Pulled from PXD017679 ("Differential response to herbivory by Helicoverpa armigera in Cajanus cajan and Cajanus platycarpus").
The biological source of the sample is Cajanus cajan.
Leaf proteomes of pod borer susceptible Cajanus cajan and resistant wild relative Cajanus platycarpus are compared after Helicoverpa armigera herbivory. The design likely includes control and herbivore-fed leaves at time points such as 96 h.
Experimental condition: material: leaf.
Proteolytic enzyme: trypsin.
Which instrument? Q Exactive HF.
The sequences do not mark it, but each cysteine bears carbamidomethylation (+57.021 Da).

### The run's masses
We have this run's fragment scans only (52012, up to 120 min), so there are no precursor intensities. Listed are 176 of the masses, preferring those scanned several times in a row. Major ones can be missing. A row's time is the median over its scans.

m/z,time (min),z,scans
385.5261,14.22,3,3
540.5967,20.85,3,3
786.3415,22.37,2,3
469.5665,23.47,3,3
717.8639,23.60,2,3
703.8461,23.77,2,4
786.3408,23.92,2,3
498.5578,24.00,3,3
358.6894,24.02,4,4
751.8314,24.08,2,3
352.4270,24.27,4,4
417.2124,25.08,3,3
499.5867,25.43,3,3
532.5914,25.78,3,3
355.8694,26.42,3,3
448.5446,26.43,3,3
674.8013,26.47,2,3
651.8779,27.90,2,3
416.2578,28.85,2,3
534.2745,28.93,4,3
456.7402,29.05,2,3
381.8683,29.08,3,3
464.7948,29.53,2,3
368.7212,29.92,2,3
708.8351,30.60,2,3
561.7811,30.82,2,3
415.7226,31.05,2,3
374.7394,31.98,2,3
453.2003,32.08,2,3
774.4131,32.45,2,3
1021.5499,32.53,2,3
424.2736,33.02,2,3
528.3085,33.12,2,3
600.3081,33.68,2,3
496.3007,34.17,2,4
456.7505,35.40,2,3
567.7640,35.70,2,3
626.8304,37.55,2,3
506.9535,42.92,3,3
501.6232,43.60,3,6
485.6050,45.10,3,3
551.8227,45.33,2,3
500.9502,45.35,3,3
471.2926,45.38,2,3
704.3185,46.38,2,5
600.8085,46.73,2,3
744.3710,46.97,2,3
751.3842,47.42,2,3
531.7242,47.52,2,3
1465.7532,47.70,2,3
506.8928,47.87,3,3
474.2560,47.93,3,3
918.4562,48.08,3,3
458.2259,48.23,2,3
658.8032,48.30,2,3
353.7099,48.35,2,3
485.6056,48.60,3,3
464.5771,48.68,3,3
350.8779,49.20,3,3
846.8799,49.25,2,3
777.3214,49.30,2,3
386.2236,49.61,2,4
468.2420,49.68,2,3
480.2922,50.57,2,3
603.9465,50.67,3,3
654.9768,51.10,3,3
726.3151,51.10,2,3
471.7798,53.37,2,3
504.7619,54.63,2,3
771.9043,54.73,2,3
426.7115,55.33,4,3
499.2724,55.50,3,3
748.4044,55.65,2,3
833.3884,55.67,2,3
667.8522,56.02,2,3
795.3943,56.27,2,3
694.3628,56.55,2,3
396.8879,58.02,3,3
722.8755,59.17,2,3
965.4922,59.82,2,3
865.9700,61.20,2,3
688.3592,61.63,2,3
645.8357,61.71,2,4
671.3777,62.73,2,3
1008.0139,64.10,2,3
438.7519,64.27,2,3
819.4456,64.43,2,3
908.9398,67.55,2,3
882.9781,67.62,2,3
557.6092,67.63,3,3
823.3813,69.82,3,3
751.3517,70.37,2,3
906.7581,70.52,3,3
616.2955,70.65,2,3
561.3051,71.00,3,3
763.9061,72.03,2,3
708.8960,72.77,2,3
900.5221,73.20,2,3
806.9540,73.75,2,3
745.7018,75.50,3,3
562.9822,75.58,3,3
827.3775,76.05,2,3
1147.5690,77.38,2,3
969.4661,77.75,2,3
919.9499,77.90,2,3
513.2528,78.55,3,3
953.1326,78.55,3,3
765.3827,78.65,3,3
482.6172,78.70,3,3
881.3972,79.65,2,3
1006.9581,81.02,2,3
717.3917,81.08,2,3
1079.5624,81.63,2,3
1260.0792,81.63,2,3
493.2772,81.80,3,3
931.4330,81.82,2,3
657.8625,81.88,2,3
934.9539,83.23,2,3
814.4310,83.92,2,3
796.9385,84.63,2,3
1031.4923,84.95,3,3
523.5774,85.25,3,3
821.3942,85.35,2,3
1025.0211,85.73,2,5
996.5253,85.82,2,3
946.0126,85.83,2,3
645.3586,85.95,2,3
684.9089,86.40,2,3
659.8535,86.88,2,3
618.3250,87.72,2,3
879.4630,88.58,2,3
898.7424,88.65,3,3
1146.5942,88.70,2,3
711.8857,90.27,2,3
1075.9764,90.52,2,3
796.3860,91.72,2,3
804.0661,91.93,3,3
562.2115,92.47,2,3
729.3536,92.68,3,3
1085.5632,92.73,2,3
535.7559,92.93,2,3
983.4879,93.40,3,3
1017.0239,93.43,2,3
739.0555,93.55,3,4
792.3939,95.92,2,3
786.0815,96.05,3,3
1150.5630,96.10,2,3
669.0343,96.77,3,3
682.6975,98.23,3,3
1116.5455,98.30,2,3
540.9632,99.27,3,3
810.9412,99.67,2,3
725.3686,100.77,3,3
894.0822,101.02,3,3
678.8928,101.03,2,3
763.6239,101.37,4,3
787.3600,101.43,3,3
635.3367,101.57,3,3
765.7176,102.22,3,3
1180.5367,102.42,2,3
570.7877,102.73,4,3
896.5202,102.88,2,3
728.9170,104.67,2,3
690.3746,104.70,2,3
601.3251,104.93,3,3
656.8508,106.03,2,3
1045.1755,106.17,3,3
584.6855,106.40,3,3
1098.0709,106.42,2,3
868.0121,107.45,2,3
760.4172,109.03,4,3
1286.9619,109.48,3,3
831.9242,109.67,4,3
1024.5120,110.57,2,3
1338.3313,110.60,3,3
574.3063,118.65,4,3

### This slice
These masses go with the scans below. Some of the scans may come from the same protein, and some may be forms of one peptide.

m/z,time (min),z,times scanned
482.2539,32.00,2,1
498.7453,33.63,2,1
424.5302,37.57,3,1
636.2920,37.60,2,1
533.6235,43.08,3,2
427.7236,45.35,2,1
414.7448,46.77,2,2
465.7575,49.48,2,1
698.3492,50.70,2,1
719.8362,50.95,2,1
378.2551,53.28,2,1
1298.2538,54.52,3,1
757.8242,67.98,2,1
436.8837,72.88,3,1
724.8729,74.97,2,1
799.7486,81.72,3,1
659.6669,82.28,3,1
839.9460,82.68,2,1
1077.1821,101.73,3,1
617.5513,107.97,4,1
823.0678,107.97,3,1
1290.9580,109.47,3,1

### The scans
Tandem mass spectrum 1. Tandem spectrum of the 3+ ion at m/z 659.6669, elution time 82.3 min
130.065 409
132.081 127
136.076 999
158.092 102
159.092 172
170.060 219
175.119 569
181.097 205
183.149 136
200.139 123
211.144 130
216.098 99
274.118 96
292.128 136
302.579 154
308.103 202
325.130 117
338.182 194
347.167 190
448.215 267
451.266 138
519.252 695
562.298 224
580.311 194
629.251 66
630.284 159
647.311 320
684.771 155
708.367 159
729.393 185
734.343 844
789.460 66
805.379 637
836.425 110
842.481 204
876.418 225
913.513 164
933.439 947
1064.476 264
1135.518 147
Identified fragments: none made
Plausible peptides: unknown

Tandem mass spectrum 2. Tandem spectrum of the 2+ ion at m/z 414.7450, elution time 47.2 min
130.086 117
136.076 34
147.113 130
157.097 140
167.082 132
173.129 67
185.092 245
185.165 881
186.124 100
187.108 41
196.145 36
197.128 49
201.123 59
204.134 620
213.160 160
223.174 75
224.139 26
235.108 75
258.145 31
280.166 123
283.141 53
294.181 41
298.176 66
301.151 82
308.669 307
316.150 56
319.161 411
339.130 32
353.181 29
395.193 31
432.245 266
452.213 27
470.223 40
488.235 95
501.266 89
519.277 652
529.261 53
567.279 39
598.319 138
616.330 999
Identified fragments: none made
Plausible peptides: unknown

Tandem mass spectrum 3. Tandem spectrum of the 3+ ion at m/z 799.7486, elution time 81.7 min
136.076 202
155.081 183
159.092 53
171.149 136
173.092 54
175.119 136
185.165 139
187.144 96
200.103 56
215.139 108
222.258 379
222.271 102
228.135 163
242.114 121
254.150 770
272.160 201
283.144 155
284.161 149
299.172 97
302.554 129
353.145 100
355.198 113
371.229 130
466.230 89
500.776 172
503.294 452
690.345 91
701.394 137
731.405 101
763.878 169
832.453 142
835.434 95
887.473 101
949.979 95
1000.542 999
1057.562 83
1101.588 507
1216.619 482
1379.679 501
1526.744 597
Identified fragments: imm(Y) 136.076, b2-H2O 155.081, b2 173.092, y1 175.119, int. TI-CO 187.144, int. QA 200.103, int. TI 215.139, int. VQ 228.135, b3-H2O 254.150, b3 272.160, int. VQA 299.172, b4 371.229, y9++ 500.776, y4 503.294, y12++ 690.345, y6 731.405, y13++ 763.878, y7 832.453, y17++ 949.979, y9 1000.542, y10 1101.588, y11 1216.619, y12 1379.679, y13 1526.744
Plausible peptides:
1. ATVVQASTIFYDTPATLDKAER (near certain)
Protein: 3-cyanoalanine hydratase (KK1_022337, A0A151TNU5)

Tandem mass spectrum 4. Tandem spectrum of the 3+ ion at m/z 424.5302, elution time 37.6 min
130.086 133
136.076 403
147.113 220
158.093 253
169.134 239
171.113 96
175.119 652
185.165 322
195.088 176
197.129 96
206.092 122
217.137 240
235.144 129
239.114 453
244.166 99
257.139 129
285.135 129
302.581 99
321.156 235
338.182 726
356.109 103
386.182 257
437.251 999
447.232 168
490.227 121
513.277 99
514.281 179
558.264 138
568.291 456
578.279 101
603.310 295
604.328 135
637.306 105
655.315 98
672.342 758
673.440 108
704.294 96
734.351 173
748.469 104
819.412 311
Identified fragments: imm(Y) 136.076, y1-NH3 158.093, y1 175.119, y2-NH3 321.156, y2 338.182, y3 437.251, y4 568.291, b6 704.294
Plausible peptides:
1. MKEEDAMVYR (very likely)
Protein: Haloalkane dehalogenase (KK1_000788, A0A151SID7)

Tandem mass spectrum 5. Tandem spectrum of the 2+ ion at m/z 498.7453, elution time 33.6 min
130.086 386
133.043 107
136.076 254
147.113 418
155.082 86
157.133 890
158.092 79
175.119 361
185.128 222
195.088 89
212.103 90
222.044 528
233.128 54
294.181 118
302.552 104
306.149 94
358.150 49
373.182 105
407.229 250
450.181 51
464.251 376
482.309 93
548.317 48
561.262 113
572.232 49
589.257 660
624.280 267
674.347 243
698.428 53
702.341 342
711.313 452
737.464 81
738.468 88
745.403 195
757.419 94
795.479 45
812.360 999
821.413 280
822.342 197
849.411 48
Identified fragments: y1-NH3 130.086, imm(C(cam)) 133.043, imm(Y) 136.076, y1 147.113, int. GP 155.082, a2 157.133, b2 185.128, y3 407.229, y4 464.251, y5 624.280, y6 711.313, y7 812.360
Plausible peptides:
1. ALTSCGPYK (near certain)
Protein: Haloalkane dehalogenase (KK1_000788, A0A151SID7)

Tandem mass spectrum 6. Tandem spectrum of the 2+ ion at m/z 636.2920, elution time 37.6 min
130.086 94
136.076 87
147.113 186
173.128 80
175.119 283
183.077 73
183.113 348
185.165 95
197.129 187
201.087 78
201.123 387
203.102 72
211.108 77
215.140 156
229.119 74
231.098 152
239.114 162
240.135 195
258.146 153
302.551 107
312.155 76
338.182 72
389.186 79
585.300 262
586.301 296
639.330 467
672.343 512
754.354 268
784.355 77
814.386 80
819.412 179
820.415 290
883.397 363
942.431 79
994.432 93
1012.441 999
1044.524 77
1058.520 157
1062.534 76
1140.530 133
Identified fragments: imm(Y) 136.076, y1 175.119, y2 338.182, b3 389.186, y5 639.330, y6 754.354, y7 883.397, y8-H2O 994.432, y8 1012.441, y9 1140.530
Plausible peptides:
1. MKEEDAMVYR (near certain)
Protein: Haloalkane dehalogenase (KK1_000788, A0A151SID7)

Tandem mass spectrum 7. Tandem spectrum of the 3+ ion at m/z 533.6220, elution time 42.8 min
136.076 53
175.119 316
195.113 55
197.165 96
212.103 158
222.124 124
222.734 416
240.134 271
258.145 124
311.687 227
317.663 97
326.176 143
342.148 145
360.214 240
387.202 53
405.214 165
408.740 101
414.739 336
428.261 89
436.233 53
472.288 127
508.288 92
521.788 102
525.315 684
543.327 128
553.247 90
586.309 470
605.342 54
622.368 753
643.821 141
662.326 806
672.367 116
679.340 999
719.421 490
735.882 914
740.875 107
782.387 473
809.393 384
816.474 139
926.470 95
Identified fragments: none made
Plausible peptides: unidentified

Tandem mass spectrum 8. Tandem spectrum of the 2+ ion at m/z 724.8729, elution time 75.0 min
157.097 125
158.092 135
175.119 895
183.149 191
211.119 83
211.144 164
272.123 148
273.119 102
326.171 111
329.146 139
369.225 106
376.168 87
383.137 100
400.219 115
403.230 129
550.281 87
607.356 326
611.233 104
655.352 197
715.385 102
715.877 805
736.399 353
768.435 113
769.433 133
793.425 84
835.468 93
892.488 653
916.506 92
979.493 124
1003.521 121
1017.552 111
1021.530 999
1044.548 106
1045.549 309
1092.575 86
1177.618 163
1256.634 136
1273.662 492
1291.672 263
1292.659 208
Identified fragments: b2 157.097, y1-NH3 158.092, y1 175.119, b3 272.123, b4 329.146, y5 607.356, y6 736.399, y7 835.468, y8 892.488, y9-H2O 1003.521, y9 1021.530, y11 1177.618, y12 1292.659
Plausible peptides:
1. GVDGVEGVEGVLYR (near certain)
Protein: NAD(P)H dehydrogenase (quinone) (KK1_013030, A0A151TI59)
Probably co-isolated: RAQLGEIFELDR (2+), giving y3 403.230, b6 655.352, b7 768.435, b9 1044.548

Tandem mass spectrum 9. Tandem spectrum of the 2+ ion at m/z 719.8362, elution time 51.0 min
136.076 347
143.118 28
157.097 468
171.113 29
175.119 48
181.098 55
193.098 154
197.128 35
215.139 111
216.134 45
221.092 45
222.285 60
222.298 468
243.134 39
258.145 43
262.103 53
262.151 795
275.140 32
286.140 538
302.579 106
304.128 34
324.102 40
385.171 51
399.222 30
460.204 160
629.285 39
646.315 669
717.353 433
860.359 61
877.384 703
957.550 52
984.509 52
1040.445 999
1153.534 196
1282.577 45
Identified fragments: imm(Y) 136.076, b2 157.097, y1 175.119, int. EI-CO 215.139, int. EI 243.134, a3 258.145, y2 262.151, b3 286.140, int. YC 324.102, int. PTAD 385.171, b4 399.222, y6-NH3 629.285, y6 646.315, y7 717.353, y8-NH3 860.359, y8 877.384, y9 1040.445, y10 1153.534, y11 1282.577
Plausible peptides:
1. GVEIYCAPTADSR (near certain)
Protein: 3-cyanoalanine hydratase (KK1_022337, A0A151TNU5)

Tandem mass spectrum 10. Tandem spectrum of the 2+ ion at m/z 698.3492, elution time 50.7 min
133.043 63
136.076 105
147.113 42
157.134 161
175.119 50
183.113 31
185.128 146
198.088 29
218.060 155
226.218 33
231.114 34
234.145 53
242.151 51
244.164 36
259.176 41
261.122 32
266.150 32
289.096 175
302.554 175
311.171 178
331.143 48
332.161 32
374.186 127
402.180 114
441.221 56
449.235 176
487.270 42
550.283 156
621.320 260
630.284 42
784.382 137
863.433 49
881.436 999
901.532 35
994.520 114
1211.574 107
Identified fragments: imm(C(cam)) 133.043, imm(Y) 136.076, y1 147.113, a2 157.134, b2 185.128, int. GC 218.060, y2 234.145, b3 242.151, int. PY 261.122, int. AGC 289.096, int. GCL 331.143, int. PYA 332.161, a4 374.186, b4 402.180, y8++ 441.221, y4 449.235, y5 550.283, y6 621.320, y7 784.382, y8-H2O 863.433, y8 881.436, y9 994.520, y11 1211.574
Plausible peptides:
1. LAGCLPYATSQSK (near certain)
Protein: GPI-anchored protein At1g27950 family (KK1_043248, A0A151QZQ6)

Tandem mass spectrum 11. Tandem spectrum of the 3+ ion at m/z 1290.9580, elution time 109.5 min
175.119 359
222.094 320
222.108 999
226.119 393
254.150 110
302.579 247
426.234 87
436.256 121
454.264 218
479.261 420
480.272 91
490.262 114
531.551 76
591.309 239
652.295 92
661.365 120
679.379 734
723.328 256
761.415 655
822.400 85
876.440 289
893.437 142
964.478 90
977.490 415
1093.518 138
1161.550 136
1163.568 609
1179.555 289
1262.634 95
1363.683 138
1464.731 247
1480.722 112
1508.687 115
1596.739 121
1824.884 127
Identified fragments: none made
Plausible peptides: no reliable match

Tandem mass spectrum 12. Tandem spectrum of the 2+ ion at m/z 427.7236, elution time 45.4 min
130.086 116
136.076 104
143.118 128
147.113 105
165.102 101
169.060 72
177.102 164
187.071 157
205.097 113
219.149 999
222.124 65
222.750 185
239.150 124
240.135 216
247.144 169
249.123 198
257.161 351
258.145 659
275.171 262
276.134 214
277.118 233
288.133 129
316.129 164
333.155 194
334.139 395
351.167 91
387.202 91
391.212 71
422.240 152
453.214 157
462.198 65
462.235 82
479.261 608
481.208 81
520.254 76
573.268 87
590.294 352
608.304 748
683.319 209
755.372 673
Identified fragments: y1-NH3 130.086, y1 147.113, int. EG-H2O 169.060, int. GF-CO 177.102, int. EG 187.071, int. GF 205.097, a2 219.149, y4++ 240.135, b2 247.144, int. FE-CO 249.123, y2-H2O 257.161, y2-NH3 258.145, y2 275.171, int. FQ 276.134, int. FE 277.118, int. FEG-H2O 316.129, int. GFQ 333.155, int. FEG 334.139, y3 422.240, int. EGFQ 462.198, y4-NH3 462.235, y4 479.261, int. FEGF 481.208, y5-H2O 590.294, y5 608.304, y6 755.372
Plausible peptides:
1. VFEGFQK (near certain)
Protein: GPI-anchored protein At1g27950 family (KK1_043248, A0A151QZQ6)

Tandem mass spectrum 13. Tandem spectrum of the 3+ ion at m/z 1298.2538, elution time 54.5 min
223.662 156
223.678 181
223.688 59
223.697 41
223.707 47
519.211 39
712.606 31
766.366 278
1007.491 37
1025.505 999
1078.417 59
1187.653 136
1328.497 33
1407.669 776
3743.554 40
Identified fragments: none made
Plausible peptides: none found

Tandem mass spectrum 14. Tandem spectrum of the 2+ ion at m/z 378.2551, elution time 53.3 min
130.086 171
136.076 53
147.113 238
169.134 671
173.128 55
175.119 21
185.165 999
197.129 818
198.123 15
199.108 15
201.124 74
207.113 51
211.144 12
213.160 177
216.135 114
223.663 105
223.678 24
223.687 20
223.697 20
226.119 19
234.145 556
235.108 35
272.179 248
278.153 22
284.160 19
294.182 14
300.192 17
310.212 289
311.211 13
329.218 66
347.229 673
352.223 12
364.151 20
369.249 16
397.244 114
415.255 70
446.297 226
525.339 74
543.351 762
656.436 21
Identified fragments: y1-NH3 130.086, y1 147.113, int. PV-CO 169.134, int. LS-CO 173.128, a2 185.165, int. PV 197.129, int. LS 201.124, int. LP 211.144, b2 213.160, y2-H2O 216.135, y2 234.145, y5++ 272.179, int. VLS 300.192, b3 310.212, y3-H2O 329.218, y3 347.229, precursor-H2O++ 369.249, int. PVLS 397.244, y4 446.297, y5-H2O 525.339, y5 543.351, y6 656.436
Plausible peptides:
1. VLPVLSK (near certain)
Protein: Haloalkane dehalogenase (KK1_000788, A0A151SID7)

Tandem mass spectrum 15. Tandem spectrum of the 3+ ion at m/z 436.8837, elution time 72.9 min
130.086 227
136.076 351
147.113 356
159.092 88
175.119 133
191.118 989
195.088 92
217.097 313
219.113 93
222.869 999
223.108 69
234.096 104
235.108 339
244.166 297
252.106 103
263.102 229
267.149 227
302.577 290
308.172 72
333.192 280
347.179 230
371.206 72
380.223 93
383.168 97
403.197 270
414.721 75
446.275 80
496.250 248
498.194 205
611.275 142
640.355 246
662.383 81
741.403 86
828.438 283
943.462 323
Identified fragments: y1-NH3 130.086, y1 147.113, imm(W) 159.092, a2 191.118, b2 219.113, int. GHL 308.172, y2 333.192, y6++ 371.206, int. STGH 383.168, y7++ 414.721, y3 446.275, y5 640.355, y6 741.403, y7 828.438, y8 943.462
Plausible peptides:
1. AFFDSTGHLWK (near certain)
Protein: NAD(P)H dehydrogenase (quinone) (KK1_013030, A0A151TI59)

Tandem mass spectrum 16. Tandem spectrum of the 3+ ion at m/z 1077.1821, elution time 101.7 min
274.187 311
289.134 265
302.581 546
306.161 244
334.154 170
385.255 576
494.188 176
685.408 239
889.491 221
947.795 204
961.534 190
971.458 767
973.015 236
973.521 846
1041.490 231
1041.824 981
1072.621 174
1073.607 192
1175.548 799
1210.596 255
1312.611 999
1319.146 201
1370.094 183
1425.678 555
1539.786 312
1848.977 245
Identified fragments: a2 306.161, b2 334.154, b3 494.188, y8 971.458, y17++ 973.015, y17++ 13C 973.521, y10 1175.548, y11 1312.611, y12 1425.678
Plausible peptides:
1. WFCVESGSTDNPPVILIHGFPSQAYSYR with an M+2 precursor (very likely)
Protein: Haloalkane dehalogenase (KK1_000788, A0A151SID7)

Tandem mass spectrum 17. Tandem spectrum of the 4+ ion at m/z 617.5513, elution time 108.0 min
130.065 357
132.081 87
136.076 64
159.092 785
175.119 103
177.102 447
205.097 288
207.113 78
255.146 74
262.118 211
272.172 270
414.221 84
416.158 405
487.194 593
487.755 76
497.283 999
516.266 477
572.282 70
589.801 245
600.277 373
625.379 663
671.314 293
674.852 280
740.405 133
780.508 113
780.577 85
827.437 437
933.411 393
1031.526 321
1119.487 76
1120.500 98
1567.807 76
Identified fragments: imm(Y) 136.076, imm(W) 159.092, y1 175.119, int. GF-CO 177.102, int. GF 205.097, y2-NH3 255.146, int. GFG 262.118, y2 272.172, y7++ 414.221, b3 416.158, b4 487.194, y8++ 487.755, y4 497.283, y9++ 516.266, a5 572.282, y10++ 589.801, b5 600.277, y5 625.379, b6 671.314, y12++ 674.852, y6 740.405, y7 827.437, b8 933.411, y9 1031.526, b9 1119.487
Plausible peptides:
1. DYHAIAFDWLGFGFSDKPQPR (near certain)
Protein: Haloalkane dehalogenase (KK1_000788, A0A151SID7)

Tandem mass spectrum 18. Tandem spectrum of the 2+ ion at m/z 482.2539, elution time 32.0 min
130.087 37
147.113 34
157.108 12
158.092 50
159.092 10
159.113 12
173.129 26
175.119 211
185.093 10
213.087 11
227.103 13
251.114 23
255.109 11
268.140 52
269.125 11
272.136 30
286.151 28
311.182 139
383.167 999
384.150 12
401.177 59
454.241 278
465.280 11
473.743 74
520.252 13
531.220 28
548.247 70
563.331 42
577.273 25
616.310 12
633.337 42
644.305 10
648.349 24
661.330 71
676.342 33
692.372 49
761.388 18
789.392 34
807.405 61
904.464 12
Identified fragments: y1-H2O 157.108, y1-NH3 158.092, y1 175.119, b2-NH3 255.109, b2 272.136, y2-NH3 286.151, b3-H2O 383.167, b3-NH3 384.150, b3 401.177, precursor-NH3++ 473.743, a4 520.252, b4-NH3 531.220, b4 548.247, y4 563.331, a5 633.337, b5-NH3 644.305, b5 661.330, y5 692.372, b6 789.392, y6 807.405
Plausible peptides:
1. RDEFLQR (near certain)
Protein: Exportin-1 (KK1_021636, A0A151TLW8)

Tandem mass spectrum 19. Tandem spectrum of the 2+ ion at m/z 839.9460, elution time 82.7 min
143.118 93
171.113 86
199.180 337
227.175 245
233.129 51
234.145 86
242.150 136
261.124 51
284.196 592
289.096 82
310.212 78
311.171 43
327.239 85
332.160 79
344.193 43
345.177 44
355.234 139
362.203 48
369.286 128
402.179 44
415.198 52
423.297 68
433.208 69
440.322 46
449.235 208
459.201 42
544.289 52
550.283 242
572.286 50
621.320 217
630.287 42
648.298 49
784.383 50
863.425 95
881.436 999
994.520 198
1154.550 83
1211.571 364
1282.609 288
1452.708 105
Relative to scan 10, the neutral mass is about 283.19 Da heavier. The peaks in common include scan 10's y2, y4, y5, y6, y7, y8, y9 and y11.
Identified fragments: int. LG-CO 143.118, int. LG 171.113, a2 199.180, b2 227.175, int. PY-CO 233.129, y2 234.145, int. GLA 242.150, int. PY 261.124, b3 284.196, int. AGC 289.096, int. PYA 332.160, y3-H2O 344.193, y3-NH3 345.177, int. LGLA 355.234, y3 362.203, int. LAGC 402.179, int. PYAT 433.208, y4 449.235, y5 550.283, y6 621.320, int. PYATSQ 648.298, y7 784.383, y8-H2O 863.425, y8 881.436, y9 994.520, y10 1154.550, y11 1211.571, y12 1282.609, y14 1452.708
Plausible peptides:
1. LLGLAGCLPYATSQSK (near certain)
Protein: GPI-anchored protein At1g27950 family (KK1_043248, A0A151QZQ6)

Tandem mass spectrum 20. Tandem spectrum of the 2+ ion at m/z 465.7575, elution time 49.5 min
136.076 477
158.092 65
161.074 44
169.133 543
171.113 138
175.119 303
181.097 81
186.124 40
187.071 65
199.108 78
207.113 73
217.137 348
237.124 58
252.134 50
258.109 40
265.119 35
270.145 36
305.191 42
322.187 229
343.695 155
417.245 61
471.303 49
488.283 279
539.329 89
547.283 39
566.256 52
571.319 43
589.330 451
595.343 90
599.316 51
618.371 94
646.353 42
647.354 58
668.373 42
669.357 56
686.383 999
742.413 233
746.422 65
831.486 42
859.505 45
Identified fragments: y1-NH3 158.092, int. PT-CO 171.113, y1 175.119, int. PT-H2O 181.097, int. PT 199.108, a2 217.137, int. PTA-H2O 252.134, int. PTA 270.145, y6++ 343.695, y3 417.245, y4 488.283, y5-H2O 571.319, y5 589.330, y6-H2O 668.373, y6-NH3 669.357, y6 686.383
Plausible peptides:
1. IMPTALER (near certain)
Protein: 3-cyanoalanine hydratase (KK1_022337, A0A151TNU5)

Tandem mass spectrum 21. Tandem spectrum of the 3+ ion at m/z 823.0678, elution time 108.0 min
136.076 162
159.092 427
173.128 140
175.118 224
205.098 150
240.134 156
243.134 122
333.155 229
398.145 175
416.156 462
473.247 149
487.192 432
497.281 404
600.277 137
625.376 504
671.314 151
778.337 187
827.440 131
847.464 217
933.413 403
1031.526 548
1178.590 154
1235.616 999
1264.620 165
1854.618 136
Same neutral mass as scan 17, in a different charge state and at about the same time. Recurring here: scan 17's b5, b6, b8, y1, y4, y5, y7 and y9.
Identified fragments: imm(Y) 136.076, imm(W) 159.092, y1 175.118, int. GF 205.098, b3-H2O 398.145, b3 416.156, b4 487.192, y4 497.281, b5 600.277, y5 625.376, b6 671.314, y7 827.440, b8 933.413, y9 1031.526, y10 1178.590, y11 1235.616
Plausible peptides:
1. DYHAIAFDWLGFGFSDKPQPR (near certain)
Protein: Haloalkane dehalogenase (KK1_000788, A0A151SID7)

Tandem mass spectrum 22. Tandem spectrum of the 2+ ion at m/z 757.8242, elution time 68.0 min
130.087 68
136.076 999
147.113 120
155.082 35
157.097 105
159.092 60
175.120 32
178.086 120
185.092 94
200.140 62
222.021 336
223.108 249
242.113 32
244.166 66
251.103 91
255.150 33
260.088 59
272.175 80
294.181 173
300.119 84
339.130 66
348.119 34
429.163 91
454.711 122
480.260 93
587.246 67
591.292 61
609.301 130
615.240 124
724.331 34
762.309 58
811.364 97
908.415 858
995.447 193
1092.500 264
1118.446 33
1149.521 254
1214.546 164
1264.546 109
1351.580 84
Identified fragments: y1-NH3 130.087, imm(Y) 136.076, y1 147.113, int. GP 155.082, int. PS-CO 157.097, imm(W) 159.092, int. PS 185.092, a2 223.108, int. GPS 242.113, b2 251.103, int. SDG 260.088, y2 294.181, int. PSD 300.119, b3-H2O 348.119, int. PSDE 429.163, y7++ 454.711, y3 480.260, y4-H2O 591.292, y4 609.301, int. PSDEW 615.240, y5 724.331, int. PSDEWF 762.309, y6 811.364, y7 908.415, y8 995.447, y9 1092.500, y10 1149.521, y11 1264.546, y12 1351.580
Plausible peptides:
1. YSDGPSPSDEWFK (near certain)
Protein: Haloalkane dehalogenase (KK1_000788, A0A151SID7)

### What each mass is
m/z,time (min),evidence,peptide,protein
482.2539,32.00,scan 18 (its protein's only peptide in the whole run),RDEFLQR,Exportin-1 (A0A151TLW8) (rests on one peptide)
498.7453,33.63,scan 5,ALTSCGPYK,Haloalkane dehalogenase (A0A151SID7)
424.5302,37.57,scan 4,MKEEDAMVYR,Haloalkane dehalogenase (A0A151SID7)
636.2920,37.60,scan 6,MKEEDAMVYR,Haloalkane dehalogenase (A0A151SID7)
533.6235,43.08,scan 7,unknown,-
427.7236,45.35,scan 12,VFEGFQK,GPI-anchored protein At1g27950 family (A0A151QZQ6)
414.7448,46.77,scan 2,unknown,-
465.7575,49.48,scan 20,IMPTALER,3-cyanoalanine hydratase (A0A151TNU5)
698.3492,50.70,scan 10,LAGCLPYATSQSK,GPI-anchored protein At1g27950 family (A0A151QZQ6)
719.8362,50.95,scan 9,GVEIYCAPTADSR,3-cyanoalanine hydratase (A0A151TNU5)
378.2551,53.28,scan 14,VLPVLSK,Haloalkane dehalogenase (A0A151SID7)
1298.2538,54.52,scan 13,unknown,-
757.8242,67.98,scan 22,YSDGPSPSDEWFK,Haloalkane dehalogenase (A0A151SID7)
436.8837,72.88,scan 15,AFFDSTGHLWK,NAD(P)H dehydrogenase (quinone) (A0A151TI59)
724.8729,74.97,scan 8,GVDGVEGVEGVLYR,NAD(P)H dehydrogenase (quinone) (A0A151TI59)
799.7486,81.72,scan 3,ATVVQASTIFYDTPATLDKAER,3-cyanoalanine hydratase (A0A151TNU5)
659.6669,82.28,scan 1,unknown,-
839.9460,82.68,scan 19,LLGLAGCLPYATSQSK,GPI-anchored protein At1g27950 family (A0A151QZQ6)
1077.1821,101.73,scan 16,WFCVESGSTDNPPVILIHGFPSQAYSYR with an M+2 precursor,Haloalkane dehalogenase (A0A151SID7)
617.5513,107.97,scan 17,DYHAIAFDWLGFGFSDKPQPR,Haloalkane dehalogenase (A0A151SID7)
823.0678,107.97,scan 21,DYHAIAFDWLGFGFSDKPQPR,Haloalkane dehalogenase (A0A151SID7)
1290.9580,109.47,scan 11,unknown,-

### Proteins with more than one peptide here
- Scans 3, 9 and 20: 3 peptides of 3-cyanoalanine hydratase (KK1_022337, A0A151TNU5). These scans cover residues 32-53, 158-165 and 207-219 of its 350 residues.
- Scans 4, 5, 6, 14, 16, 17, 21 and 22: 6 peptides of Haloalkane dehalogenase (KK1_000788, A0A151SID7). These scans cover residues 79-91, 130-157, 159-186 and 279-297 of its 400 residues.
- Scans 8 and 15: 2 peptides of NAD(P)H dehydrogenase (quinone) (KK1_013030, A0A151TI59). These scans cover residues 83-96 and 149-159 of its 260 residues.
- Scans 10, 12 and 19: 3 peptides of GPI-anchored protein At1g27950 family (KK1_043248, A0A151QZQ6). These scans cover residues 36-51 and 124-130 of its 185 residues.